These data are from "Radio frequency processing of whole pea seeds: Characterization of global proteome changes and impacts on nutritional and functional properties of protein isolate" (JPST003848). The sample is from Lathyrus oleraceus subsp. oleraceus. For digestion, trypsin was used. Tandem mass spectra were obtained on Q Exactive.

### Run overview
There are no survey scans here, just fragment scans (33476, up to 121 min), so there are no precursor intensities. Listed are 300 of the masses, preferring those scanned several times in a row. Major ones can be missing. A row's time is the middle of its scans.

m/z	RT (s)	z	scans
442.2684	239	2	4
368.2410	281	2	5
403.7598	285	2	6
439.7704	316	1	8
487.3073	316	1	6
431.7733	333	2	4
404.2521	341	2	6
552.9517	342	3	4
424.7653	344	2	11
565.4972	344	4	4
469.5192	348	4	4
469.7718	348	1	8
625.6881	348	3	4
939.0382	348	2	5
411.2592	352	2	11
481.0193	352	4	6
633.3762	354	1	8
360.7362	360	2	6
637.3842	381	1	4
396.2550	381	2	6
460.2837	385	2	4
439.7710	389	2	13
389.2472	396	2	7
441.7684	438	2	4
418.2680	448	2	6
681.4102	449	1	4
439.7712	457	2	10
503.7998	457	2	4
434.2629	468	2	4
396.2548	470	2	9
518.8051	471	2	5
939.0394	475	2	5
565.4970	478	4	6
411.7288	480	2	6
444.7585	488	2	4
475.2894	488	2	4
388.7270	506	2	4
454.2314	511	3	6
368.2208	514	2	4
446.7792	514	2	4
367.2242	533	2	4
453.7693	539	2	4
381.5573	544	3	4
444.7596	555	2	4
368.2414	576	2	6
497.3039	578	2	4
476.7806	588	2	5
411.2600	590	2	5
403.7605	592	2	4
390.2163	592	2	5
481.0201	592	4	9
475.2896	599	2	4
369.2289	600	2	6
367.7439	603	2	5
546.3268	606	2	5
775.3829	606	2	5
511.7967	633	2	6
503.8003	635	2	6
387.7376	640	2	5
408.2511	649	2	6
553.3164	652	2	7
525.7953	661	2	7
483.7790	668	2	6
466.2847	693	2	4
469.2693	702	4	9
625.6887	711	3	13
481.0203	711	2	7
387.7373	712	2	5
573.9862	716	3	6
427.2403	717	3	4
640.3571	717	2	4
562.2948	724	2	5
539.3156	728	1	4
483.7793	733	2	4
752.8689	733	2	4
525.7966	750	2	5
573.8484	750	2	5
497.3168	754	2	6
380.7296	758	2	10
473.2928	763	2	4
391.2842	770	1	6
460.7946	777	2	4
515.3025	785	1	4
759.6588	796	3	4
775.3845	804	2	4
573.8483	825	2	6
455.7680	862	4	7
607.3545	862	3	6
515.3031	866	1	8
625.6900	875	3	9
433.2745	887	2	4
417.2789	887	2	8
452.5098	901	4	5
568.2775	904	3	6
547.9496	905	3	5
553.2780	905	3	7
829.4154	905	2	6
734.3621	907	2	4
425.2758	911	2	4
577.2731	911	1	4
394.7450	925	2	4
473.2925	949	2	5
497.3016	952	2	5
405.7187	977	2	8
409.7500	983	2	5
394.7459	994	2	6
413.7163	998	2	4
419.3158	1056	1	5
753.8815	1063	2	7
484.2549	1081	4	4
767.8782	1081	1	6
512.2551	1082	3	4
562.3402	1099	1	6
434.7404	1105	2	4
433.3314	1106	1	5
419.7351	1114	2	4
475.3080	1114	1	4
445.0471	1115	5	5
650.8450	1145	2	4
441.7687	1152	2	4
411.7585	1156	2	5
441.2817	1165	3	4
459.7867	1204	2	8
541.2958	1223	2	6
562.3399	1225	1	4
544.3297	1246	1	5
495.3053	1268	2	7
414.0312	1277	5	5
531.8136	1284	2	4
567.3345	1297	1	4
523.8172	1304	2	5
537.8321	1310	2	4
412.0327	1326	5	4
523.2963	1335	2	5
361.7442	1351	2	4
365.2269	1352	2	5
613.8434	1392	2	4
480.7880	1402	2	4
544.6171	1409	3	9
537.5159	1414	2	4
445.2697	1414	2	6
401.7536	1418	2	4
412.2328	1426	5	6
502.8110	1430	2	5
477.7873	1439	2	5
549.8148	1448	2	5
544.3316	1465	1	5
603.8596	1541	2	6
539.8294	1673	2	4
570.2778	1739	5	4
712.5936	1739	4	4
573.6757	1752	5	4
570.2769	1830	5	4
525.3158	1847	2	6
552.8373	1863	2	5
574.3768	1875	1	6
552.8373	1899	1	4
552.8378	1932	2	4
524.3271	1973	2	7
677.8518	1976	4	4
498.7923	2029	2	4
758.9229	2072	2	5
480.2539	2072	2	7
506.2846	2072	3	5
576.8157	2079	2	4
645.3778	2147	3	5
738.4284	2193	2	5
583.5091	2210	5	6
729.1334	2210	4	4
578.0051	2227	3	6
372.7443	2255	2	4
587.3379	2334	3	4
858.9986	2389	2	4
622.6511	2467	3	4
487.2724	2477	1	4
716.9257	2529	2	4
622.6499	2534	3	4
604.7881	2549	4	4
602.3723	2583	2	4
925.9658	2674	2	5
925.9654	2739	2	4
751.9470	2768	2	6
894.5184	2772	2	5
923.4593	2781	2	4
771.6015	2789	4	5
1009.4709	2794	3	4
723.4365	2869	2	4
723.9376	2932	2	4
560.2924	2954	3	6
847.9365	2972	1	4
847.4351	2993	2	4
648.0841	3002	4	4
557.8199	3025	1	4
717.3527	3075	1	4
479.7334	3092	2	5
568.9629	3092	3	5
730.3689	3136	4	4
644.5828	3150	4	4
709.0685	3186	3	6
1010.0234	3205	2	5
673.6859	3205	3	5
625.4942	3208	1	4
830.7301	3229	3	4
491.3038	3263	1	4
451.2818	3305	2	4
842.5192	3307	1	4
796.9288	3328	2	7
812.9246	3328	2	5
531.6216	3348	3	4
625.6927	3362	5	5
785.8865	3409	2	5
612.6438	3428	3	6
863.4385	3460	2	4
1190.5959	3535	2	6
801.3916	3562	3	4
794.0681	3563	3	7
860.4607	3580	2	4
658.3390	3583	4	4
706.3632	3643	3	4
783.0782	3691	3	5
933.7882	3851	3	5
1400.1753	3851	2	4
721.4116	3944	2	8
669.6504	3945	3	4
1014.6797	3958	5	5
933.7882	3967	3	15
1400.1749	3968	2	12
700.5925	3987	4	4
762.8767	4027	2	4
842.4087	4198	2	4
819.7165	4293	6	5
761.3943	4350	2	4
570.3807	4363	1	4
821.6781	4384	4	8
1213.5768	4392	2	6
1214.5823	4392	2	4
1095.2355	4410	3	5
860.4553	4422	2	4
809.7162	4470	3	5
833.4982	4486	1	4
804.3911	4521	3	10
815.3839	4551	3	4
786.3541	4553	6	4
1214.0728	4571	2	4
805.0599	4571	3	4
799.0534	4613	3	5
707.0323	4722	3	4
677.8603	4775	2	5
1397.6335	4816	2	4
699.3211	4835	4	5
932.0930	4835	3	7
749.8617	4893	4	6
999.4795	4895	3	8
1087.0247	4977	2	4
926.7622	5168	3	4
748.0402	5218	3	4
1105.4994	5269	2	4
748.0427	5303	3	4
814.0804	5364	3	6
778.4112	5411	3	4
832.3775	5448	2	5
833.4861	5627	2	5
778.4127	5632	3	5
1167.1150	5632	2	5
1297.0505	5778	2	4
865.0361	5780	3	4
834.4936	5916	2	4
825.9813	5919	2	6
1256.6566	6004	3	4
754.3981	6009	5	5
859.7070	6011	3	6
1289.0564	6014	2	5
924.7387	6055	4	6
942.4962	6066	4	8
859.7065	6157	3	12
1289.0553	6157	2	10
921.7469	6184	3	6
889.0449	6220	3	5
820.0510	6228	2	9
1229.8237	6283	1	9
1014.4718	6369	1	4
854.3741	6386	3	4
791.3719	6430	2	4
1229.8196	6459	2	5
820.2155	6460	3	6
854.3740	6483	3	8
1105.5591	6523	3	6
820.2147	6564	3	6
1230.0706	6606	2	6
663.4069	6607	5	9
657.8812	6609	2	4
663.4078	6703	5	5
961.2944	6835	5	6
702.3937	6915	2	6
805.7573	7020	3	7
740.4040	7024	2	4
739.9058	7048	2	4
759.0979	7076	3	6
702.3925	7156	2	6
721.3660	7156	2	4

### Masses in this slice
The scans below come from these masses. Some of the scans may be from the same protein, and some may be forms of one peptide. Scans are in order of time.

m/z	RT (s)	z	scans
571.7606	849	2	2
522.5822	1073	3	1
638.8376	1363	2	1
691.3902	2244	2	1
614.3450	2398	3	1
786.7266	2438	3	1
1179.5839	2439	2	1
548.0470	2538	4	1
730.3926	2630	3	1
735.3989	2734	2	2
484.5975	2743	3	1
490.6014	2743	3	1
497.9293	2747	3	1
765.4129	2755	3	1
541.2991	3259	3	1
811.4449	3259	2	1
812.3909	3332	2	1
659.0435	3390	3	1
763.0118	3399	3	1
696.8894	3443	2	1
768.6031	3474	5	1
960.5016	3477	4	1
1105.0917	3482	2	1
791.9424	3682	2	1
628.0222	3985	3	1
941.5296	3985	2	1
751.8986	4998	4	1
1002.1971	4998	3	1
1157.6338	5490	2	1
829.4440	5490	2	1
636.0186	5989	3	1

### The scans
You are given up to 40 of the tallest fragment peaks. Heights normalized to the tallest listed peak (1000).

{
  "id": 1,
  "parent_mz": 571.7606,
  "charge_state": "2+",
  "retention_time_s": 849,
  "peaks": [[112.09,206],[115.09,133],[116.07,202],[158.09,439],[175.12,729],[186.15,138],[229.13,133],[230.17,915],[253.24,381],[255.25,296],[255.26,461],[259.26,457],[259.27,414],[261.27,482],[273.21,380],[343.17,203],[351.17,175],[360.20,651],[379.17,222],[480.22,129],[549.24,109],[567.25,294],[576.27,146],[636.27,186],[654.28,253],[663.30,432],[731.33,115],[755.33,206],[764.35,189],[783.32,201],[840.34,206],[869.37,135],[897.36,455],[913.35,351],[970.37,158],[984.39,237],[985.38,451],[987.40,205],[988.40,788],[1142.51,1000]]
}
Best candidate: [+229.1629]-C[+45.9877]TSSEGGAR (strong, 90%)
Source protein: Uncharacterized protein (KIW84_034688, A0A9D5B4W5)
Ion assignments:
* 175.12 = y1
* 360.20 = y4
* 576.27 = y6
* 663.30 = y7
* 764.35 = y8
* 379.17 = b1
* 480.22 = b2
* 567.25 = b3
* 654.28 = b4
* 783.32 = b5
* 840.34 = b6
* 897.36 = b7
* 158.09 = y1-17
* 229.13 = y2-17
* 343.17 = y4-17
* 549.24 = b3-18
* 636.27 = b4-18
* 351.17 = a1
* 755.33 = a5
* 869.37 = a7
* 1142.51 = precursor
* 112.09 = imm R-17
* 230.17 = intact tag

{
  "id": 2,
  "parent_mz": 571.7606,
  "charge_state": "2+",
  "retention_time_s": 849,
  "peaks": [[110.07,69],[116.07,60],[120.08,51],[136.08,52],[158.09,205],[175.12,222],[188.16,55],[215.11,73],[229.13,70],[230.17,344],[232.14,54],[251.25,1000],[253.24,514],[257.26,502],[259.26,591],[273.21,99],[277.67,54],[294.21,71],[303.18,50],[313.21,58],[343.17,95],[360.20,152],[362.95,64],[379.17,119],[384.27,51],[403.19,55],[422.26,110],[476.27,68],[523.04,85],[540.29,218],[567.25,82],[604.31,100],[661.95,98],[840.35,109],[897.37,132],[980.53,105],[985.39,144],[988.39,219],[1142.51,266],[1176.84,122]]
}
Same precursor as scan 1 and at about the same time. Recurring here: that scan's b1, b3, b6, b7, y1 and y4.
Best candidate: [+229.1629]-C[+45.9877]TSSEGGAR (strong, 90%)
Source protein: Uncharacterized protein (KIW84_034688, A0A9D5B4W5)
Ion assignments:
* 175.12 = y1
* 303.18 = y3
* 360.20 = y4
* 379.17 = b1
* 567.25 = b3
* 840.35 = b6
* 897.37 = b7
* 158.09 = y1-17
* 229.13 = y2-17
* 343.17 = y4-17
* 1142.51 = precursor
* 230.17 = intact tag

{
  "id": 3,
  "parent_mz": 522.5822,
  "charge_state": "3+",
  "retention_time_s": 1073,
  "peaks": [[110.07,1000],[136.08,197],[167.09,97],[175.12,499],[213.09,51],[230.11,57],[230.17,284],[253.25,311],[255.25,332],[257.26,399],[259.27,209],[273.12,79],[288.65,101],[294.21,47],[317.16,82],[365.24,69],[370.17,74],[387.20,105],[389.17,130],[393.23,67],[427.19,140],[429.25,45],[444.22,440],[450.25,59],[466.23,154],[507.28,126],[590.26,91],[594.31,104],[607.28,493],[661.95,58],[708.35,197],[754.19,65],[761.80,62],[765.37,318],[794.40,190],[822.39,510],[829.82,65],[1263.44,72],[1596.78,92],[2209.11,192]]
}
Best candidate: (+229.16)-YGGSGGGGHYGPDR (very strong, 99%)
Source protein: Glycine-rich RNA-binding protein rz1a (KIW84_072465, A0A9D4VL16)
Ion assignments:
* 175.12 = y1
* 387.20 = y3
* 444.22 = y4
* 607.28 = y5
* 393.23 = b1
* 450.25 = b2
* 507.28 = b3
* 594.31 = b4
* 708.35 = b6
* 765.37 = b7
* 822.39 = b8
* 273.12 = y2-17
* 370.17 = y3-17
* 427.19 = y4-17
* 590.26 = y5-17
* 365.24 = a1
* 794.40 = a8
* 213.09 = internal PD
* 110.07 = imm H
* 136.08 = imm Y
* 230.17 = intact tag

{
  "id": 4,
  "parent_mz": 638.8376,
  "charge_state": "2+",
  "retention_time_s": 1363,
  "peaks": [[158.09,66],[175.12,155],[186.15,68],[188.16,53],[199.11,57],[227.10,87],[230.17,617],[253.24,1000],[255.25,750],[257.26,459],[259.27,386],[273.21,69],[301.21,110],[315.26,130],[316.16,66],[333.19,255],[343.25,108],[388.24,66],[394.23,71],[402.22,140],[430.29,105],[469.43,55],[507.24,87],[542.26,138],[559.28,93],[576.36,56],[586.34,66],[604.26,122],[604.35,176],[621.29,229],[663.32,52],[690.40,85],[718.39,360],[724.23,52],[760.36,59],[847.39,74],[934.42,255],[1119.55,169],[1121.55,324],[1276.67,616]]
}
Best candidate: (+229.16)-ISSSNPEGTR (very strong, 98%)
Source protein: Ubiquitin-fold modifier-conjugating enzyme 1 (KIW84_050603, A0A9D5ACB0)
Ion assignments:
* 175.12 = y1
* 333.19 = y3
* 559.28 = y5
* 760.36 = y7
* 847.39 = y8
* 934.42 = y9
* 343.25 = b1
* 430.29 = b2
* 604.35 = b4
* 718.39 = b5
* 158.09 = y1-17
* 316.16 = y3-17
* 542.26 = y5-17
* 586.34 = b4-18
* 315.26 = a1
* 576.36 = a4
* 690.40 = a5
* 1276.67 = precursor
* 230.17 = intact tag

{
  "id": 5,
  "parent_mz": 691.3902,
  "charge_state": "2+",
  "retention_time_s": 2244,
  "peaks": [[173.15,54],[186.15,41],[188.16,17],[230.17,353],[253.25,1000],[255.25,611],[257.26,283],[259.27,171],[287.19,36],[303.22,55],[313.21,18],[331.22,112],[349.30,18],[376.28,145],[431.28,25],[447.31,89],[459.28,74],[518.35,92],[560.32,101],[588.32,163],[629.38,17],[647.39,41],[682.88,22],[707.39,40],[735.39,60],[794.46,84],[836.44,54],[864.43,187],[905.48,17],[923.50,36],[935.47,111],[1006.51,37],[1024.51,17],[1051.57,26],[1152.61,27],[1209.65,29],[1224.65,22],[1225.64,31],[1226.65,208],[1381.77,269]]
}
Best candidate: (+229.16)-TQEFEAAK(+229.16) (very strong, 99%)
Source protein: 60S ribosomal protein L7-4 (KIW84_076895, A0A9D4VZF6)
Ion assignments:
* 376.28 = y1
* 447.31 = y2
* 518.35 = y3
* 647.39 = y4
* 794.46 = y5
* 923.50 = y6
* 1051.57 = y7
* 331.22 = b1
* 459.28 = b2
* 588.32 = b3
* 735.39 = b4
* 864.43 = b5
* 935.47 = b6
* 1006.51 = b7
* 629.38 = y4-18
* 303.22 = a1
* 431.28 = a2
* 560.32 = a3
* 707.39 = a4
* 836.44 = a5
* 682.88 = precursor-17^2+
* 1381.77 = precursor
* 230.17 = intact tag

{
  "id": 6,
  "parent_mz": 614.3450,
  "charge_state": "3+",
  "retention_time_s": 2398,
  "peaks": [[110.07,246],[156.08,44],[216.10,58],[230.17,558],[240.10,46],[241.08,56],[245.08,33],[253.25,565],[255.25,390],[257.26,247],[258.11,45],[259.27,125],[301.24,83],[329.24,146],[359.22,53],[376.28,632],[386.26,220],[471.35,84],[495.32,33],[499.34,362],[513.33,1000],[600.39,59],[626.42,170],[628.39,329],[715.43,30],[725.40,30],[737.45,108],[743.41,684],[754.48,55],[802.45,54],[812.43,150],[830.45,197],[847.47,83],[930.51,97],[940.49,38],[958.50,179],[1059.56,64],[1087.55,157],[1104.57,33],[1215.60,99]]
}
Best candidate: (+229.16)-VGLEDSQEQIHK(+229.16) (very strong, 99%)
Source protein: 40S ribosomal protein S20-2 (KIW84_056810, A0A9D4WZC0)
Ion assignments:
* 376.28 = y1
* 513.33 = y2
* 626.42 = y3
* 754.48 = y4
* 329.24 = b1
* 386.26 = b2
* 499.34 = b3
* 628.39 = b4
* 743.41 = b5
* 830.45 = b6
* 958.50 = b7
* 1087.55 = b8
* 1215.60 = b9
* 495.32 = y2-18
* 737.45 = y4-17
* 725.40 = b5-18
* 812.43 = b6-18
* 940.49 = b7-18
* 301.24 = a1
* 471.35 = a3
* 600.39 = a4
* 802.45 = a6
* 930.51 = a7
* 1059.56 = a8
* 216.10 = internal SQ
* 240.10 = internal QE-18
* 245.08 = internal ED
* 258.11 = internal QE
* 110.07 = imm H
* 230.17 = intact tag

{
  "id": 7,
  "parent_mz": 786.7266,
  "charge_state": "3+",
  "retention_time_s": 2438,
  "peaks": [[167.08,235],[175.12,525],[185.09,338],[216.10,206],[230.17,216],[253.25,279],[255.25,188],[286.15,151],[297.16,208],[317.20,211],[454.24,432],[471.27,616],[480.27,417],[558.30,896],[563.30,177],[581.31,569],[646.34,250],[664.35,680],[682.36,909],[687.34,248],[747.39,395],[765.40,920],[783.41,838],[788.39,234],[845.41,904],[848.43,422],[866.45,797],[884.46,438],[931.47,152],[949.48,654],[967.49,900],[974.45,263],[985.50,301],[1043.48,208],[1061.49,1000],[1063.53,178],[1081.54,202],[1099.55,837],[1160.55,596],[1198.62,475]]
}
Best candidate: (+229.16)-SYTTTTTNVVSEGTESPAQR (very strong, 99%)
Source protein: TMEM205-like domain-containing protein (KIW84_074683, A0A9D4ZYX6)
Ion assignments:
* 175.12 = y1
* 471.27 = y4
* 558.30 = y5
* 687.34 = y6
* 788.39 = y7
* 845.41 = y8
* 974.45 = y9
* 1061.49 = y10
* 1160.55 = y11
* 317.20 = b1
* 480.27 = b2
* 581.31 = b3
* 682.36 = b4
* 783.41 = b5
* 884.46 = b6
* 985.50 = b7
* 1099.55 = b8
* 1198.62 = b9
* 286.15 = y2-17
* 454.24 = y4-17
* 1043.48 = y10-18
* 563.30 = b3-18
* 664.35 = b4-18
* 765.40 = b5-18
* 866.45 = b6-18
* 967.49 = b7-18
* 1081.54 = b8-18
* 167.08 = internal SP-18
* 185.09 = internal SP
* 216.10 = internal TN
* 297.16 = internal PAQ
* 230.17 = intact tag

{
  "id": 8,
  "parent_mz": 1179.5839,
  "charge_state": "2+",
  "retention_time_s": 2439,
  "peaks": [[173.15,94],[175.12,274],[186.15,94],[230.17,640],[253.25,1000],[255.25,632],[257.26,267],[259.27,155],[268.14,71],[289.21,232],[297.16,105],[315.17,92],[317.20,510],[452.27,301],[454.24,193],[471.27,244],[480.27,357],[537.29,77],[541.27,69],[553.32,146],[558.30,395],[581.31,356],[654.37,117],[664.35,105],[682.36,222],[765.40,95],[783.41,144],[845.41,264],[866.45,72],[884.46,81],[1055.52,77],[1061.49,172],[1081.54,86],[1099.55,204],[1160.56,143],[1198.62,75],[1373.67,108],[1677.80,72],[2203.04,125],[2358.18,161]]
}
Same neutral mass as scan 7, at another charge and at about the same time. The peaks in common include that scan's b8, b9, y1, y4, y5, y8, y10 and y11.
Best candidate: (+229.16)-SYTTTTTNVVSEGTESPAQR (very strong, 99%)
Source protein: TMEM205-like domain-containing protein (KIW84_074683, A0A9D4ZYX6)
Ion assignments:
* 175.12 = y1
* 471.27 = y4
* 558.30 = y5
* 845.41 = y8
* 1061.49 = y10
* 1160.56 = y11
* 1373.67 = y13
* 317.20 = b1
* 480.27 = b2
* 581.31 = b3
* 682.36 = b4
* 783.41 = b5
* 884.46 = b6
* 1099.55 = b8
* 1198.62 = b9
* 454.24 = y4-17
* 541.27 = y5-17
* 664.35 = b4-18
* 765.40 = b5-18
* 866.45 = b6-18
* 1081.54 = b8-18
* 289.21 = a1
* 452.27 = a2
* 553.32 = a3
* 654.37 = a4
* 2358.18 = precursor
* 297.16 = internal PAQ
* 315.17 = internal TNV
* 230.17 = intact tag

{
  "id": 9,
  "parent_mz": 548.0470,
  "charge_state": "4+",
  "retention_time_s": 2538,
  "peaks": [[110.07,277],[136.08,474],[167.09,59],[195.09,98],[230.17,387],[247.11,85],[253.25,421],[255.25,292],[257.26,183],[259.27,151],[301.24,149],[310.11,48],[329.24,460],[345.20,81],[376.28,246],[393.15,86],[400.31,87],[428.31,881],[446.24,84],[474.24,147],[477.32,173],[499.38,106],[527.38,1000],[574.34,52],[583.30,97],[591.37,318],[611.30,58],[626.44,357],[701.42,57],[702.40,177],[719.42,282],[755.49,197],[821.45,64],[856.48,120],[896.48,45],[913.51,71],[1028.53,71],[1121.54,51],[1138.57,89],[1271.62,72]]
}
Best candidate: (+229.16)-VVVVEYDQDGHQNTK(+229.16) (very strong, 99%)
Source protein: TMEM205-like domain-containing protein (KIW84_074683, A0A9D4ZYX6)
Ion assignments:
* 376.28 = y1
* 477.32 = y2
* 591.37 = y3
* 719.42 = y4
* 856.48 = y5
* 913.51 = y6
* 1028.53 = y7
* 1271.62 = y9
* 329.24 = b1
* 428.31 = b2
* 527.38 = b3
* 626.44 = b4
* 755.49 = b5
* 574.34 = y3-17
* 701.42 = y4-18
* 702.40 = y4-17
* 896.48 = y6-17
* 301.24 = a1
* 400.31 = a2
* 499.38 = a3
* 167.09 = internal GH-28
* 195.09 = internal GH
* 310.11 = internal DGH
* 110.07 = imm H
* 136.08 = imm Y
* 230.17 = intact tag

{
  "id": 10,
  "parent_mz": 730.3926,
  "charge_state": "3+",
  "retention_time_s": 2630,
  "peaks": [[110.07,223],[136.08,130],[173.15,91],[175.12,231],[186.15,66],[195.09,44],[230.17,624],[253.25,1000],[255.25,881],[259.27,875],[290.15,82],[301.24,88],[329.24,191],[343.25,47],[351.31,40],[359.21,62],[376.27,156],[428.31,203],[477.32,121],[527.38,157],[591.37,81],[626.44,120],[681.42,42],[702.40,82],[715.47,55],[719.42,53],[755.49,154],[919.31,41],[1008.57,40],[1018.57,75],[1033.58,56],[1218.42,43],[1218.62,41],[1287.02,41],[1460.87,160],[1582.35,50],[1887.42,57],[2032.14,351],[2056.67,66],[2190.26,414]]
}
The same neutral mass as scan 9, at another charge, but 2 min later. The peaks in common include scan 9's b2, b3, b4, b5, y1, y2, y3 and y4.
Best candidate: (+229.16)-VVVVEYDQDGHQNTK(+229.16) (very strong, 99%)
Source protein: TMEM205-like domain-containing protein (KIW84_074683, A0A9D4ZYX6)
Ion assignments:
* 376.27 = y1
* 477.32 = y2
* 591.37 = y3
* 719.42 = y4
* 329.24 = b1
* 428.31 = b2
* 527.38 = b3
* 626.44 = b4
* 755.49 = b5
* 1033.58 = b7
* 702.40 = y4-17
* 301.24 = a1
* 110.07 = imm H
* 136.08 = imm Y
* 230.17 = intact tag

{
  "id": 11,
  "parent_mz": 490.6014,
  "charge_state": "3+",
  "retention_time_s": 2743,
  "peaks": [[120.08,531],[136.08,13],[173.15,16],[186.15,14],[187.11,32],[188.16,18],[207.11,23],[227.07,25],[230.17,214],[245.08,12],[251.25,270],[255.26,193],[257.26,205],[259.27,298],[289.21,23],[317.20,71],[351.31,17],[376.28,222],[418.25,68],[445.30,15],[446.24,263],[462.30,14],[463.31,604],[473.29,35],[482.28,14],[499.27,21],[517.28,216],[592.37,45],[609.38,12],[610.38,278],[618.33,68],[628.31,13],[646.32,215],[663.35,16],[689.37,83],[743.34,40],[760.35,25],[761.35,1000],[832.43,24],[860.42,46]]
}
Best candidate: (+229.16)-SEAEDVFSK(+229.16) (very strong, 99%)
Source protein: Albumin-1 E (P62930)
Ion assignments:
* 376.28 = y1
* 463.31 = y2
* 610.38 = y3
* 317.20 = b1
* 446.24 = b2
* 517.28 = b3
* 646.32 = b4
* 761.35 = b5
* 860.42 = b6
* 445.30 = y2-18
* 592.37 = y3-18
* 499.27 = b3-18
* 628.31 = b4-18
* 743.34 = b5-18
* 289.21 = a1
* 418.25 = a2
* 618.33 = a4
* 832.43 = a6
* 227.07 = internal ED-18
* 245.08 = internal ED
* 120.08 = imm F
* 230.17 = intact tag

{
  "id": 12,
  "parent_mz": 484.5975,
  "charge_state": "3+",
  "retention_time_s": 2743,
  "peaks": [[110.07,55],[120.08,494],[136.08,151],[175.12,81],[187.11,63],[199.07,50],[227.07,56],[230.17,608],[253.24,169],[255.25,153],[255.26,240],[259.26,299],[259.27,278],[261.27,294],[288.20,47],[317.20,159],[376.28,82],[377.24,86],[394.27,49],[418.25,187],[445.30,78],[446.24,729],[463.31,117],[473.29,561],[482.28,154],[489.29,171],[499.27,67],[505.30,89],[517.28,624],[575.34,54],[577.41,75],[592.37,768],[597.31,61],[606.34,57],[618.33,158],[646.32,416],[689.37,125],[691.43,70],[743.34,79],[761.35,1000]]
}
Compared with scan 11, this peptide measures about 18.01 Da lighter. Recurring here: that scan's b1, b2, b3, b4, b5 and y1. Moved by the same mass: scan 11's y2 to 445.30, y3 to 592.37.
Best candidate: (+229.16)-SEAEDVFS(-18.01)K(+229.16) (moderate, 80%)
Source protein: Albumin-1 E (P62930), if the peptide is right
Ion assignments:
* 376.28 = y1
* 445.30 = y2
* 592.37 = y3
* 691.43 = y4
* 317.20 = b1
* 446.24 = b2
* 517.28 = b3
* 646.32 = b4
* 761.35 = b5
* 575.34 = y3-17
* 499.27 = b3-18
* 743.34 = b5-18
* 418.25 = a2
* 489.29 = a3
* 618.33 = a4
* 120.08 = imm F
* 230.17 = intact tag

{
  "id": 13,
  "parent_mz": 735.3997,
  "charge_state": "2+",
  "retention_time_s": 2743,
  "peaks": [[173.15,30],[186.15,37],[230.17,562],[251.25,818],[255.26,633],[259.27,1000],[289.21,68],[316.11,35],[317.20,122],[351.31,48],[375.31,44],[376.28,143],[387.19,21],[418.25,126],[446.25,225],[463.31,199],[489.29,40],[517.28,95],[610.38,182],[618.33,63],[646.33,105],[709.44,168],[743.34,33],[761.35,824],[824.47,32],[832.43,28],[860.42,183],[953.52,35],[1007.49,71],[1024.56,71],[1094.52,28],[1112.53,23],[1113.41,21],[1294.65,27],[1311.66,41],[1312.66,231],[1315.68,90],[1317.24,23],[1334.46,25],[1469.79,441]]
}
The same neutral mass as scan 11, in a different charge state and at about the same time. The peaks in common include that scan's b2, b3, b4, b5, b6, y1, y2 and y3.
Best candidate: (+229.16)-SEAEDVFSK(+229.16) (very strong, 99%)
Source protein: Albumin-1 E (P62930)
Ion assignments:
* 376.28 = y1
* 463.31 = y2
* 610.38 = y3
* 709.44 = y4
* 824.47 = y5
* 953.52 = y6
* 1024.56 = y7
* 317.20 = b1
* 446.25 = b2
* 517.28 = b3
* 646.33 = b4
* 761.35 = b5
* 860.42 = b6
* 1007.49 = b7
* 1094.52 = b8
* 743.34 = b5-18
* 289.21 = a1
* 418.25 = a2
* 489.29 = a3
* 618.33 = a4
* 832.43 = a6
* 1469.79 = precursor
* 316.11 = internal AED
* 230.17 = intact tag

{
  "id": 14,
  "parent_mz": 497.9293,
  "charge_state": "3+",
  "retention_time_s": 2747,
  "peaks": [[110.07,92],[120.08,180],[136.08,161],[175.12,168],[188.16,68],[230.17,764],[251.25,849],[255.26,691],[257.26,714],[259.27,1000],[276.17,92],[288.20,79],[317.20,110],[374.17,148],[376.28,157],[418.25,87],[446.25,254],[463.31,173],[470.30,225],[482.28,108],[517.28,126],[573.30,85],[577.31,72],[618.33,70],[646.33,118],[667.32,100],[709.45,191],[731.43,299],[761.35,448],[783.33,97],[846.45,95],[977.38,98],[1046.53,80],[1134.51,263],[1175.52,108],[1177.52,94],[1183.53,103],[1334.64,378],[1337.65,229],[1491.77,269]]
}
Against scan 13, the neutral mass is about 21.98 Da heavier. Recurring here: scan 13's b1, b2, b3, b4, y1, y2 and y4. Shifted by that mass: scan 13's b5 to 783.33, y5 to 846.45, y7 to 1046.53.
Best candidate: (+229.16)-SEAEDVFSK(+229.16) with a sodium ion in place of a proton (+21.982 Da); the site is not settled (strong, 90%)
Source protein: Albumin-1 E (P62930)
Ion assignments:
* 376.28 = y1
* 463.31 = y2
* 709.45 = y4
* 846.45 = y5
* 1046.53 = y7
* 317.20 = b1
* 446.25 = b2
* 517.28 = b3
* 646.33 = b4
* 783.33 = b5
* 418.25 = a2
* 618.33 = a4
* 1491.77 = precursor
* 120.08 = imm F
* 230.17 = intact tag

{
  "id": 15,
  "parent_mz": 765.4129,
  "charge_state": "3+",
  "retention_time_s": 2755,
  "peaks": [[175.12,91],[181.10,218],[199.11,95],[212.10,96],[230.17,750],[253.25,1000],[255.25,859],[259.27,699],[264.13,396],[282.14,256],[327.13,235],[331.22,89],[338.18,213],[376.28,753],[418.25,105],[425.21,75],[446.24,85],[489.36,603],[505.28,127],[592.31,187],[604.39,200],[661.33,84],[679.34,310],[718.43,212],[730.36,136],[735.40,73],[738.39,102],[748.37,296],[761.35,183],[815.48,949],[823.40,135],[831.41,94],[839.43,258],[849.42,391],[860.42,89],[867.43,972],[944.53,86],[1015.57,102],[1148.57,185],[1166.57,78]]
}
Best candidate: (+229.16)-TSSSSSTPTTIAEPNDIK(+229.16) (very strong, 99%)
Source protein: Phosphoglucomutase, chloroplastic (PGMP, Q9SM59)
Ion assignments:
* 376.28 = y1
* 489.36 = y2
* 604.39 = y3
* 718.43 = y4
* 815.48 = y5
* 944.53 = y6
* 1015.57 = y7
* 331.22 = b1
* 418.25 = b2
* 505.28 = b3
* 592.31 = b4
* 679.34 = b5
* 867.43 = b7
* 1166.57 = b10
* 661.33 = b5-18
* 748.37 = b6-18
* 849.42 = b7-18
* 1148.57 = b10-18
* 839.43 = a7
* 181.10 = internal TP-18
* 199.11 = internal TP
* 212.10 = internal PN
* 327.13 = internal PND
* 230.17 = intact tag

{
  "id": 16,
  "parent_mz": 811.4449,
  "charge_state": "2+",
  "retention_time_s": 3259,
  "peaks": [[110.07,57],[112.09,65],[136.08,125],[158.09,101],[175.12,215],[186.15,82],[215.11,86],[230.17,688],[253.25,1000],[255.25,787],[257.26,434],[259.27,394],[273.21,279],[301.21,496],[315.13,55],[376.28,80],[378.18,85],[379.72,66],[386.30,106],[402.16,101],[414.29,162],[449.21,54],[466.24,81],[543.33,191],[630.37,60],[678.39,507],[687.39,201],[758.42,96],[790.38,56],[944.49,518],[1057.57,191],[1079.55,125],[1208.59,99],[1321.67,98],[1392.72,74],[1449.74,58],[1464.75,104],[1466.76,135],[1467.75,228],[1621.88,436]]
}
Best candidate: (+229.16)-AIESGAADLVAYGR (very strong, 99%)
Source protein: 12-oxophytodienoate reductase 1 (KIW84_060012, A0A9D4VYV4)
Ion assignments:
* 175.12 = y1
* 466.24 = y4
* 678.39 = y6
* 1079.55 = y11
* 1208.59 = y12
* 1321.67 = y13
* 301.21 = b1
* 414.29 = b2
* 543.33 = b3
* 630.37 = b4
* 687.39 = b5
* 758.42 = b6
* 944.49 = b8
* 1057.57 = b9
* 158.09 = y1-17
* 215.11 = y2-17
* 378.18 = y3-17
* 449.21 = y4-17
* 273.21 = a1
* 386.30 = a2
* 1621.88 = precursor
* 315.13 = internal GAAD
* 112.09 = imm R-17
* 136.08 = imm Y
* 230.17 = intact tag

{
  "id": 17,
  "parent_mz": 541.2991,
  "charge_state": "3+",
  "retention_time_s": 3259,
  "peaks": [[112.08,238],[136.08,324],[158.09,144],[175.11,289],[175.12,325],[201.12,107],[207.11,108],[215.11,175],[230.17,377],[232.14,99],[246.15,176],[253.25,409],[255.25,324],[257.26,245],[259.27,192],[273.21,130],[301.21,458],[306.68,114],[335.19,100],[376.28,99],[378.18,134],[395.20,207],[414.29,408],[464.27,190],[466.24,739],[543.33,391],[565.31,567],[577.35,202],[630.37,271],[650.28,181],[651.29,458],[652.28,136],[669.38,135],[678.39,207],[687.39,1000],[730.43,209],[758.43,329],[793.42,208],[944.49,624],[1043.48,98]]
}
The same neutral mass as scan 16, at another charge and at about the same time. The peaks in common include scan 16's b3, b4, b5, b6, b8, y1, y4 and y6.
Best candidate: (+229.16)-AIESGAADLVAYGR (very strong, 99%)
Source protein: 12-oxophytodienoate reductase 1 (KIW84_060012, A0A9D4VYV4)
Ion assignments:
* 175.12 = y1
* 232.14 = y2
* 395.20 = y3
* 466.24 = y4
* 565.31 = y5
* 678.39 = y6
* 793.42 = y7
* 301.21 = b1
* 414.29 = b2
* 543.33 = b3
* 630.37 = b4
* 687.39 = b5
* 758.43 = b6
* 944.49 = b8
* 158.09 = y1-17
* 215.11 = y2-17
* 378.18 = y3-17
* 669.38 = b5-18
* 273.21 = a1
* 730.43 = a6
* 136.08 = imm Y
* 230.17 = intact tag

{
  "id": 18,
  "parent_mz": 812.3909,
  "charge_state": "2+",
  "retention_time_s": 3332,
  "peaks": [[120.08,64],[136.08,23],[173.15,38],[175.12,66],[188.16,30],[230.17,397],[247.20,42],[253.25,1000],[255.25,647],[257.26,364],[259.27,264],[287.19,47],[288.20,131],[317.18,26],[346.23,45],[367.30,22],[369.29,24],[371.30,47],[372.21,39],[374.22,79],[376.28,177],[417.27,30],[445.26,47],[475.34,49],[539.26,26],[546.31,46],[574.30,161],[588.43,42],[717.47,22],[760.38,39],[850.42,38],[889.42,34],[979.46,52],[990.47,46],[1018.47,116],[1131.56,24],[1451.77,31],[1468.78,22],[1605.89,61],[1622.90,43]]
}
Best candidate: not identified

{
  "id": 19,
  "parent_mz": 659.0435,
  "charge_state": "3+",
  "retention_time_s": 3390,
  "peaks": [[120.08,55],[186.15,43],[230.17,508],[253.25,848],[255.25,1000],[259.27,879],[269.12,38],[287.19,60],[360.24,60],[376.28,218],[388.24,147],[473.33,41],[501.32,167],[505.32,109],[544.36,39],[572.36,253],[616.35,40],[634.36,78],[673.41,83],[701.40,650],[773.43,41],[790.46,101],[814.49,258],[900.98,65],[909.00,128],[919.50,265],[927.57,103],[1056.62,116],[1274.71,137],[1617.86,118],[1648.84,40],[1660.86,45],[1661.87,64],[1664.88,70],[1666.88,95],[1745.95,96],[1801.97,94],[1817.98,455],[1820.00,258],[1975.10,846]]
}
Best candidate: (+229.16)-GTLAELLEEREEK(+229.16) (very strong, 99%)
Source protein: Tubulin-specific chaperone A (KIW84_020286, A0A9D4Y4N1)
Ion assignments:
* 376.28 = y1
* 505.32 = y2
* 634.36 = y3
* 790.46 = y4
* 919.50 = y5
* 1274.71 = y8
* 287.19 = b1
* 388.24 = b2
* 501.32 = b3
* 572.36 = b4
* 701.40 = b5
* 814.49 = b6
* 927.57 = b7
* 1056.62 = b8
* 616.35 = y3-18
* 773.43 = y4-17
* 360.24 = a2
* 473.33 = a3
* 544.36 = a4
* 673.41 = a5
* 230.17 = intact tag

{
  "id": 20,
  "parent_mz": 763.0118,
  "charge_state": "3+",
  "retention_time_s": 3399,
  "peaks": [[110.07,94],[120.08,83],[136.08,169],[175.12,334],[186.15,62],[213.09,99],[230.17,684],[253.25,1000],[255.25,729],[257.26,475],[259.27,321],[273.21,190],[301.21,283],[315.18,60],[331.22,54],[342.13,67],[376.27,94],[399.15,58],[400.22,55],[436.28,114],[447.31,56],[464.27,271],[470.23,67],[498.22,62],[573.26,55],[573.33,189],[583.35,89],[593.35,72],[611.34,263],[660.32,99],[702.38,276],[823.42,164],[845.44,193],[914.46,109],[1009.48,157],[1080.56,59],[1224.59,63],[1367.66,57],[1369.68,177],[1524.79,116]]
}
Best candidate: (+229.16)-IMYAENGPDFGAASDGDGDR (weak, 60%)
Source protein: Phosphoglucomutase, chloroplastic (PGMP, Q9SM59), if the peptide is right
Ion assignments:
* 175.12 = y1
* 1367.66 = b10
* 120.08 = imm F
* 136.08 = imm Y
* 230.17 = intact tag
Apparently also in the isolation window: (+229.16)-AYFPDEGVLER (2+, m/z 762.90): b2 464.27, y5 573.33, b3 611.34, y6 702.38, b5 823.42, y8 914.46, b7 1009.48, y10 1224.59

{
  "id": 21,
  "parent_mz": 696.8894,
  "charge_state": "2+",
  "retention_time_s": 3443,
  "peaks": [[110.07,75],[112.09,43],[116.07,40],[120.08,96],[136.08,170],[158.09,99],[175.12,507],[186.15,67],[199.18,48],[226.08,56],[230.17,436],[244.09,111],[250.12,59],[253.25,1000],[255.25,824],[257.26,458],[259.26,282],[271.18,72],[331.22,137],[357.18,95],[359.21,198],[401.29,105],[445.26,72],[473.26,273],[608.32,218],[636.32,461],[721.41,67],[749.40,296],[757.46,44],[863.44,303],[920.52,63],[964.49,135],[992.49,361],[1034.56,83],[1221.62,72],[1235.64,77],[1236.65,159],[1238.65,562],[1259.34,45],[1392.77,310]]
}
Best candidate: (+229.16)-ENYINELIR (very strong, 99%)
Source protein: 60S ribosomal protein L7-4 (KIW84_076895, A0A9D4VZF6)
Ion assignments:
* 175.12 = y1
* 401.29 = y3
* 757.46 = y6
* 920.52 = y7
* 1034.56 = y8
* 359.21 = b1
* 473.26 = b2
* 636.32 = b3
* 749.40 = b4
* 863.44 = b5
* 992.49 = b6
* 158.09 = y1-17
* 271.18 = y2-17
* 331.22 = a1
* 445.26 = a2
* 608.32 = a3
* 721.41 = a4
* 964.49 = a6
* 1392.77 = precursor
* 226.08 = internal NE-18
* 244.09 = internal NE
* 357.18 = internal INE
* 112.09 = imm R-17
* 136.08 = imm Y
* 230.17 = intact tag

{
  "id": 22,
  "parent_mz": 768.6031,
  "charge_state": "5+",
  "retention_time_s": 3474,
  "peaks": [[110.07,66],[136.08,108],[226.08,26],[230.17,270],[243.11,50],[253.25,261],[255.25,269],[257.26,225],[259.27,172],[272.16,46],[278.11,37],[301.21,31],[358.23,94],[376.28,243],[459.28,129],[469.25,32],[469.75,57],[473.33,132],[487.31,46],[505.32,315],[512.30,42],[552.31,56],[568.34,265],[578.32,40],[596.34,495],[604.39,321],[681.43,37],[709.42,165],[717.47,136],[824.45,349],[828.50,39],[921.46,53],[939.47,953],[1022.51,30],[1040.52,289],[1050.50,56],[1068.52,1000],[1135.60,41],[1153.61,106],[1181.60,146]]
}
Best candidate: (+229.16)-APNLSNVGAK(+229.16)PESSGIAPEEEDVDETGVDPK(+229.16) (weak, 60%)
Source protein: NAC-A/B domain-containing protein (KIW84_032764, A0A9D4XU61), if the peptide is right
Ion assignments:
* 376.28 = y1
* 473.33 = y2
* 301.21 = b1
* 512.30 = b3
* 230.17 = intact tag

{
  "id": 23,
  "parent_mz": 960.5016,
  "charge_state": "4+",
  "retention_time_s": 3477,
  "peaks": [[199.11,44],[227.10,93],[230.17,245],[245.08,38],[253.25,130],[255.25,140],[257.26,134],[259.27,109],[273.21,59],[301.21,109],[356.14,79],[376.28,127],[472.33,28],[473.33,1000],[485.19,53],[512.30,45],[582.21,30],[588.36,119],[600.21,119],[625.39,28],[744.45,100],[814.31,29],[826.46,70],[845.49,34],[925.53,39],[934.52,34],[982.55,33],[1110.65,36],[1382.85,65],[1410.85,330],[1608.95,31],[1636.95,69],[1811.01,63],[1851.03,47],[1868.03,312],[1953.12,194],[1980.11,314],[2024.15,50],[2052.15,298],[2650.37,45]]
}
Best candidate: (+229.16)-APNLSNVGAK(+229.16)PESSGIAPEEEDVDETGVDPK(+229.16) (very strong, 99%)
Source protein: NAC-A/B domain-containing protein (KIW84_032764, A0A9D4XU61)
Ion assignments:
* 376.28 = y1
* 473.33 = y2
* 588.36 = y3
* 744.45 = y5
* 845.49 = y6
* 301.21 = b1
* 512.30 = b3
* 625.39 = b4
* 826.46 = b6
* 925.53 = b7
* 982.55 = b8
* 1410.85 = b10
* 1636.95 = b12
* 1811.01 = b14
* 1868.03 = b15
* 934.52 = b15^2+
* 2052.15 = b17
* 273.21 = a1
* 1382.85 = a10
* 1608.95 = a12
* 2024.15 = a17
* 199.11 = internal PE-28
* 227.10 = internal PE
* 245.08 = internal ED
* 356.14 = internal PEE
* 485.19 = internal PEEE
* 600.21 = internal PEEED
* 230.17 = intact tag

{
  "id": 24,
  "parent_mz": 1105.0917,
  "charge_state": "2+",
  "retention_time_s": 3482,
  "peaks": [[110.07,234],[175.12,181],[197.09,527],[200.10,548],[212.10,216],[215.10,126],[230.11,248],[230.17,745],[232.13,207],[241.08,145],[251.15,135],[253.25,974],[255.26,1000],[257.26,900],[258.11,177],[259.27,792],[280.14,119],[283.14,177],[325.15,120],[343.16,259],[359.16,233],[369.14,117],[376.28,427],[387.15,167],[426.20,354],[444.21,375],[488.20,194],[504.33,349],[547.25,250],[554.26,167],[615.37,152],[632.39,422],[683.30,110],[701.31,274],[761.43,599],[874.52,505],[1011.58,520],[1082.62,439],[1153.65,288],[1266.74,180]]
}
Best candidate: (+42.01)-TAQTQEELLAAHLEQQK(+229.16) (very strong, 99%)
Source protein: NAC-A/B domain-containing protein (KIW84_032764, A0A9D4XU61)
Ion assignments:
* 376.28 = y1
* 504.33 = y2
* 632.39 = y3
* 761.43 = y4
* 874.52 = y5
* 1011.58 = y6
* 1082.62 = y7
* 1153.65 = y8
* 1266.74 = y9
* 215.10 = b2
* 343.16 = b3
* 444.21 = b4
* 701.31 = b6
* 615.37 = y3-17
* 197.09 = b2-18
* 325.15 = b3-18
* 426.20 = b4-18
* 554.26 = b5-18
* 683.30 = b6-18
* 200.10 = internal AQ
* 212.10 = internal QT-18
* 230.11 = internal QT
* 251.15 = internal HL
* 258.11 = internal QE
* 280.14 = internal AAH
* 359.16 = internal TQE
* 369.14 = internal QEE-18
* 387.15 = internal QEE
* 488.20 = internal TQEE
* 110.07 = imm H
* 230.17 = intact tag

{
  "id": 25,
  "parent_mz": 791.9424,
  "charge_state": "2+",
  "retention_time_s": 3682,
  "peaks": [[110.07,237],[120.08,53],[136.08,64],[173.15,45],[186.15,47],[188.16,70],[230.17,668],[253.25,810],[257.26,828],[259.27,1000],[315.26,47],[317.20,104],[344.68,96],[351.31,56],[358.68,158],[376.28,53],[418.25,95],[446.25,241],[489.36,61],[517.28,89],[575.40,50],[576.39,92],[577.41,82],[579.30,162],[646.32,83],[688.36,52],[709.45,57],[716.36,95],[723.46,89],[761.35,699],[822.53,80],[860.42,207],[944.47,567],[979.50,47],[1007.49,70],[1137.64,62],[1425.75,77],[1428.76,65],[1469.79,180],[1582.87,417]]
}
Compared with scan 13, the neutral mass is about 113.09 Da heavier. Shared peaks include scan 13's b1, b2, b3, b4, b5, b6 and b7. Moved by the same mass: that scan's y1 to 489.36 (y2 here), y2 to 576.39 (y3 here), y3 to 723.46 (y4 here), y4 to 822.53 (y5 here), y7 to 1137.64 (y8 here).
Best candidate: (+229.16)-SEAEDVFSK(+229.16)I (very strong, 99%)
Source protein: Albumin-1 E (P62930)
Ion assignments:
* 489.36 = y2
* 576.39 = y3
* 723.46 = y4
* 822.53 = y5
* 1137.64 = y8
* 317.20 = b1
* 446.25 = b2
* 517.28 = b3
* 646.32 = b4
* 761.35 = b5
* 860.42 = b6
* 1007.49 = b7
* 418.25 = a2
* 979.50 = a7
* 1582.87 = precursor
* 120.08 = imm F
* 230.17 = intact tag

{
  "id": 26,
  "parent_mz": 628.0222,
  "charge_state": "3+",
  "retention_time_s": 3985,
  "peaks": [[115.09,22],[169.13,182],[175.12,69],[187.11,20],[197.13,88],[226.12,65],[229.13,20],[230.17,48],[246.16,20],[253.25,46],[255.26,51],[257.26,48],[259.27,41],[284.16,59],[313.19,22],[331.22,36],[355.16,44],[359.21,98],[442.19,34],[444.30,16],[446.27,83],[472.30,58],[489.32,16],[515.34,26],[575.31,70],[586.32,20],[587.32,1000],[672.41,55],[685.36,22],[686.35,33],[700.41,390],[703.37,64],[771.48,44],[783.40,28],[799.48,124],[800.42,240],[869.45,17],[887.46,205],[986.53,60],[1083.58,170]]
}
Best candidate: (+229.16)-ELDLVPVSPQESLAR (very strong, 99%)
Source protein: Ferritin (KIW84_021039, A0A9D4Y7B2)
Ion assignments:
* 175.12 = y1
* 246.16 = y2
* 446.27 = y4
* 575.31 = y5
* 703.37 = y6
* 800.42 = y7
* 887.46 = y8
* 986.53 = y9
* 1083.58 = y10
* 359.21 = b1
* 472.30 = b2
* 587.32 = b3
* 700.41 = b4
* 799.48 = b5
* 229.13 = y2-17
* 685.36 = y6-18
* 686.35 = y6-17
* 783.40 = y7-17
* 869.45 = y8-18
* 331.22 = a1
* 444.30 = a2
* 672.41 = a4
* 771.48 = a5
* 169.13 = internal VP-28
* 187.11 = internal VS
* 197.13 = internal VP
* 226.12 = internal PQ
* 284.16 = internal PVS
* 355.16 = internal PQE
* 442.19 = internal SPQE
* 230.17 = intact tag

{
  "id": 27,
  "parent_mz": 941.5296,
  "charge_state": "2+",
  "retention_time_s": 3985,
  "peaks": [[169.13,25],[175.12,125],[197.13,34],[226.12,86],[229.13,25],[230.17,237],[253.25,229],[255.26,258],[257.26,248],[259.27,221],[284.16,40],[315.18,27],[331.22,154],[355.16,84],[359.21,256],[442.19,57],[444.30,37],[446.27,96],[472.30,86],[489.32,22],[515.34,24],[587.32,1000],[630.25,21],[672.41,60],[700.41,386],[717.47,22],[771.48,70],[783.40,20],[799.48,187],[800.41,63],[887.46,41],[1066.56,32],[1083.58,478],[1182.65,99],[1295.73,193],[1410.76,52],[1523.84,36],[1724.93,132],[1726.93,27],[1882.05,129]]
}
The same neutral mass as scan 26, in a different charge state and at about the same time. Recurring here: that scan's b2, b3, b4, b5, y1, y4, y8 and y10.
Best candidate: (+229.16)-ELDLVPVSPQESLAR (very strong, 99%)
Source protein: Ferritin (KIW84_021039, A0A9D4Y7B2)
Ion assignments:
* 175.12 = y1
* 446.27 = y4
* 887.46 = y8
* 1083.58 = y10
* 1182.65 = y11
* 1295.73 = y12
* 1410.76 = y13
* 359.21 = b1
* 472.30 = b2
* 587.32 = b3
* 700.41 = b4
* 799.48 = b5
* 229.13 = y2-17
* 783.40 = y7-17
* 331.22 = a1
* 444.30 = a2
* 672.41 = a4
* 771.48 = a5
* 1882.05 = precursor
* 169.13 = internal VP-28
* 197.13 = internal VP
* 226.12 = internal PQ
* 284.16 = internal PVS
* 355.16 = internal PQE
* 442.19 = internal SPQE
* 230.17 = intact tag

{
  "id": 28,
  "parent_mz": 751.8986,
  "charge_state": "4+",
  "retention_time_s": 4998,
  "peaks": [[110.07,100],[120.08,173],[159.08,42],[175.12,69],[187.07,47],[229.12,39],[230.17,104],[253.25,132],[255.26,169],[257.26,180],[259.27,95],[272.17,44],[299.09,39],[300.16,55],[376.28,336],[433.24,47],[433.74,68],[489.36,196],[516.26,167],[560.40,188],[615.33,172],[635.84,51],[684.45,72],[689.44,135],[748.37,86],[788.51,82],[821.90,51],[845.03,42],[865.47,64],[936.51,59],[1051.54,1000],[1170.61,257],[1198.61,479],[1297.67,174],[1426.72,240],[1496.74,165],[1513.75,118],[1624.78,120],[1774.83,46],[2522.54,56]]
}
Best candidate: (+229.16)-NGDVHLADFVESEFLGEQVEAIK(+229.16) (very strong, 99%)
Source protein: Ferritin (KIW84_021039, A0A9D4Y7B2)
Ion assignments:
* 376.28 = y1
* 489.36 = y2
* 560.40 = y3
* 689.44 = y4
* 788.51 = y5
* 516.26 = b3
* 615.33 = b4
* 865.47 = b6
* 433.24 = b6^2+
* 936.51 = b7
* 1051.54 = b8
* 1198.61 = b9
* 1297.67 = b10
* 1426.72 = b11
* 1513.75 = b12
* 821.90 = b13^2+
* 748.37 = b12-18^2+
* 1624.78 = b13-18
* 1170.61 = a9
* 159.08 = internal AD-28
* 187.07 = internal AD
* 229.12 = internal VE
* 300.16 = internal LAD
* 110.07 = imm H
* 120.08 = imm F
* 230.17 = intact tag

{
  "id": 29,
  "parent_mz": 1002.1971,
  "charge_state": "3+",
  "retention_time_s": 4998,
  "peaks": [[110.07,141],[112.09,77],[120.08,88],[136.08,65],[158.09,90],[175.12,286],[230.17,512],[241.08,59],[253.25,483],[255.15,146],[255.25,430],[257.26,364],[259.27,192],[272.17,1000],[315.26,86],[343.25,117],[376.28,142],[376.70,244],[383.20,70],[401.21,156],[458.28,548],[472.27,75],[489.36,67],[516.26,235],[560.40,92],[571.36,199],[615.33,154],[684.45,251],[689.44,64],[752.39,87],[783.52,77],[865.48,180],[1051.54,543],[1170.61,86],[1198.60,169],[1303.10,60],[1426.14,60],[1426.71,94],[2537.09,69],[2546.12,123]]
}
The same neutral mass as scan 28, at another charge and at about the same time. Recurring here: that scan's b6, b8, b9, b11, y1, y2, y3 and y4.
Best candidate: (+229.16)-NGDVHLADFVESEFLGEQVEAIK(+229.16) (very strong, 99%)
Source protein: Ferritin (KIW84_021039, A0A9D4Y7B2)
Ion assignments:
* 376.28 = y1
* 489.36 = y2
* 560.40 = y3
* 689.44 = y4
* 516.26 = b3
* 615.33 = b4
* 752.39 = b5
* 376.70 = b5^2+
* 865.48 = b6
* 1051.54 = b8
* 1198.60 = b9
* 1426.71 = b11
* 1170.61 = a9
* 110.07 = imm H
* 120.08 = imm F
* 230.17 = intact tag

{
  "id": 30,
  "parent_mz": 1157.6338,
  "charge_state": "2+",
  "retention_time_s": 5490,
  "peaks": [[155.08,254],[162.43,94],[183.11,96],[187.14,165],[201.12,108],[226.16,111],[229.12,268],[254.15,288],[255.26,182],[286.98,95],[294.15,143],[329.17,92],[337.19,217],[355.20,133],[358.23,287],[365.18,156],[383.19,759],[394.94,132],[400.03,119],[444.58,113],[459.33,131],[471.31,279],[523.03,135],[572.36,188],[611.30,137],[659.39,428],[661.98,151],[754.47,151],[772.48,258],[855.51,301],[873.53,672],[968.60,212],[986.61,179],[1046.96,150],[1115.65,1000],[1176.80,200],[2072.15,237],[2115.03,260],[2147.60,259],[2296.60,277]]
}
Best candidate: (+229.16)-QITSITIEPGVEVEVTIADA (strong, 90%)
Source protein: 40S ribosomal protein S20-2 (KIW84_056810, A0A9D4WZC0)
Ion assignments:
* 358.23 = b1
* 471.31 = b2
* 572.36 = b3
* 659.39 = b4
* 772.48 = b5
* 873.53 = b6
* 986.61 = b7
* 1115.65 = b8
* 754.47 = b5-18
* 855.51 = b6-18
* 968.60 = b7-18
* 155.08 = internal PG
* 183.11 = internal SI-18
* 201.12 = internal SI
* 229.12 = internal VE
* 254.15 = internal PGV
* 383.19 = internal EPGV
* 611.30 = internal PGVEVE

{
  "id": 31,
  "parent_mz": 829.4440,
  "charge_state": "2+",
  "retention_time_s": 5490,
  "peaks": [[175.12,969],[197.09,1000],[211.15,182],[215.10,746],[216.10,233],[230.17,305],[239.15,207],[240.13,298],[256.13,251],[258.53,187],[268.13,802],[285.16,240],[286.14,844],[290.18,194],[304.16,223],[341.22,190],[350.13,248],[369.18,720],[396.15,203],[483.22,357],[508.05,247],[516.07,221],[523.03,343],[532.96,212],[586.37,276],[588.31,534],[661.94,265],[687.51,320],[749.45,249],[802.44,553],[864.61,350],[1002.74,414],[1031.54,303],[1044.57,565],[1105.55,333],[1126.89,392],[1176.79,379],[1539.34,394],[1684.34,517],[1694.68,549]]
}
Best candidate: (+42.01)-ATATNLLETLGNLER (strong, 95%)
Source protein: a variant or close relative of Acetylornithine deacetylase (KIW84_025080, A0A9D4YHB1)
Ion assignments:
* 175.12 = y1
* 304.16 = y2
* 588.31 = y5
* 802.44 = y7
* 1044.57 = y9
* 215.10 = b2
* 286.14 = b3
* 197.09 = b2-18
* 268.13 = b3-18
* 369.18 = b4-18
* 483.22 = b5-18
* 216.10 = internal TN
* 285.16 = internal LGN
* 341.22 = internal NLL

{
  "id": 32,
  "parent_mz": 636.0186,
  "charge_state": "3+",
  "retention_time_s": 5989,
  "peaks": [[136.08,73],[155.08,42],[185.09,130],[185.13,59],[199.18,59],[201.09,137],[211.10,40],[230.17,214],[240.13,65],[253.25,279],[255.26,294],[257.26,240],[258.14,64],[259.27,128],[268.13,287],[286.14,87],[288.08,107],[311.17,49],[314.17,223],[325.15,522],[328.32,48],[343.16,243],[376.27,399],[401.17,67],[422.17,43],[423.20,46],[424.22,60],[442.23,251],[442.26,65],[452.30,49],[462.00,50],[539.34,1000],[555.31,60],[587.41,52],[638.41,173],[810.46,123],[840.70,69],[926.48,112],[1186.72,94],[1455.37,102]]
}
Best candidate: (+42.01)-AATGVLAEIIDGDVYK(+229.16) (very strong, 99%)
Source protein: NADP-dependent glyceraldehyde-3-phosphate dehydrogenase (GAPN, P81406)
Ion assignments:
* 376.27 = y1
* 539.34 = y2
* 638.41 = y3
* 810.46 = y5
* 185.09 = b2
* 286.14 = b3
* 343.16 = b4
* 442.23 = b5
* 555.31 = b6
* 268.13 = b3-18
* 325.15 = b4-18
* 424.22 = b5-18
* 258.14 = a3
* 185.13 = internal LA
* 201.09 = internal AE
* 288.08 = internal DGD
* 314.17 = internal LAE
* 401.17 = internal IDGD
* 136.08 = imm Y
* 230.17 = intact tag

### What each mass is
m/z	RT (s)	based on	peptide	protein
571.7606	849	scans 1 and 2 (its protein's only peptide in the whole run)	[+229.1629]-C[+45.9877]TSSEGGAR	Uncharacterized protein (A0A9D5B4W5) (rests on one peptide)
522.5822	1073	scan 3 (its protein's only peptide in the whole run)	(+229.16)-YGGSGGGGHYGPDR	Glycine-rich RNA-binding protein rz1a (A0A9D4VL16) (rests on one peptide)
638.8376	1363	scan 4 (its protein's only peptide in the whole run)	(+229.16)-ISSSNPEGTR	Ubiquitin-fold modifier-conjugating enzyme 1 (A0A9D5ACB0) (rests on one peptide)
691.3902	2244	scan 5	(+229.16)-TQEFEAAK(+229.16)	60S ribosomal protein L7-4 (A0A9D4VZF6)
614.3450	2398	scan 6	(+229.16)-VGLEDSQEQIHK(+229.16)	40S ribosomal protein S20-2 (A0A9D4WZC0)
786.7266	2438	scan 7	(+229.16)-SYTTTTTNVVSEGTESPAQR	TMEM205-like domain-containing protein (A0A9D4ZYX6)
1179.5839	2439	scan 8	(+229.16)-SYTTTTTNVVSEGTESPAQR	TMEM205-like domain-containing protein (A0A9D4ZYX6)
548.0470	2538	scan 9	(+229.16)-VVVVEYDQDGHQNTK(+229.16)	TMEM205-like domain-containing protein (A0A9D4ZYX6)
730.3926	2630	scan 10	(+229.16)-VVVVEYDQDGHQNTK(+229.16)	TMEM205-like domain-containing protein (A0A9D4ZYX6)
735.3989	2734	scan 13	(+229.16)-SEAEDVFSK(+229.16)	Albumin-1 E (P62930)
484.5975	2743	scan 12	(+229.16)-SEAEDVFS(-18.01)K(+229.16) (uncertain)	Albumin-1 E (P62930), if the peptide is right
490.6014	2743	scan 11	(+229.16)-SEAEDVFSK(+229.16)	Albumin-1 E (P62930)
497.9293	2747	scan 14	(+229.16)-SEAEDVFSK(+229.16) with a sodium ion in place of a proton (+21.982 Da) (unlocalised)	Albumin-1 E (P62930)
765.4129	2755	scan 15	(+229.16)-TSSSSSTPTTIAEPNDIK(+229.16)	PGMP
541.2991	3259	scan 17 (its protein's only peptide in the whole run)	(+229.16)-AIESGAADLVAYGR	12-oxophytodienoate reductase 1 (A0A9D4VYV4) (rests on one peptide)
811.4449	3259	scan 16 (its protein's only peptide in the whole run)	(+229.16)-AIESGAADLVAYGR	12-oxophytodienoate reductase 1 (A0A9D4VYV4) (rests on one peptide)
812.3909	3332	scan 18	unknown	-
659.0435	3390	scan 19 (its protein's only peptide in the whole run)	(+229.16)-GTLAELLEEREEK(+229.16)	Tubulin-specific chaperone A (A0A9D4Y4N1) (rests on one peptide)
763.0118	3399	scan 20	(+229.16)-IMYAENGPDFGAASDGDGDR (uncertain)	PGMP, if the peptide is right
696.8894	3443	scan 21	(+229.16)-ENYINELIR	60S ribosomal protein L7-4 (A0A9D4VZF6)
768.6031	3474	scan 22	(+229.16)-APNLSNVGAK(+229.16)PESSGIAPEEEDVDETGVDPK(+229.16) (uncertain)	NAC-A/B domain-containing protein (A0A9D4XU61), if the peptide is right
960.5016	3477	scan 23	(+229.16)-APNLSNVGAK(+229.16)PESSGIAPEEEDVDETGVDPK(+229.16)	NAC-A/B domain-containing protein (A0A9D4XU61)
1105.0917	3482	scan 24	(+42.01)-TAQTQEELLAAHLEQQK(+229.16)	NAC-A/B domain-containing protein (A0A9D4XU61)
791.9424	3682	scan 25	(+229.16)-SEAEDVFSK(+229.16)I	Albumin-1 E (P62930)
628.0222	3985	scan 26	(+229.16)-ELDLVPVSPQESLAR	Ferritin (A0A9D4Y7B2)
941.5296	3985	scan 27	(+229.16)-ELDLVPVSPQESLAR	Ferritin (A0A9D4Y7B2)
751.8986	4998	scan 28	(+229.16)-NGDVHLADFVESEFLGEQVEAIK(+229.16)	Ferritin (A0A9D4Y7B2)
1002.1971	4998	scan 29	(+229.16)-NGDVHLADFVESEFLGEQVEAIK(+229.16)	Ferritin (A0A9D4Y7B2)
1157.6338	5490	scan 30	(+229.16)-QITSITIEPGVEVEVTIADA	40S ribosomal protein S20-2 (A0A9D4WZC0)
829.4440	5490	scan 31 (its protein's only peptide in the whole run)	(+42.01)-ATATNLLETLGNLER	a variant or close relative of Acetylornithine deacetylase (A0A9D4YHB1) (rests on one peptide)
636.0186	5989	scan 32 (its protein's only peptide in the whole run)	(+42.01)-AATGVLAEIIDGDVYK(+229.16)	GAPN (rests on one peptide)

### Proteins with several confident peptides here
- Scans 5 and 21: 2 peptides of 60S ribosomal protein L7-4 (KIW84_076895, A0A9D4VZF6). These scans cover residues 28-35 and 232-240 of its 243 residues.
- Scans 6 and 30: 2 peptides of 40S ribosomal protein S20-2 (KIW84_056810, A0A9D4WZC0). These scans cover residues 11-22 and 103-122 of its 122 residues.
- Scans 7, 8, 9 and 10: 2 peptides of TMEM205-like domain-containing protein (KIW84_074683, A0A9D4ZYX6). These scans cover residues 131-145 and 470-489 of its 539 residues.
- Scans 11, 13, 14 and 25: 2 peptides of Albumin-1 E (P62930). These scans cover residues 109-118 of its 130 residues. Scan 12 may belong here too.
- Scans 23 and 24: 2 peptides of NAC-A/B domain-containing protein (KIW84_032764, A0A9D4XU61). These scans cover residues 2-18 and 135-165 of its 201 residues. Scan 22 may belong here too.
- Scans 26, 27, 28 and 29: 2 peptides of Ferritin (KIW84_021039, A0A9D4Y7B2). These scans cover residues 103-117 and 236-258 of its 284 residues.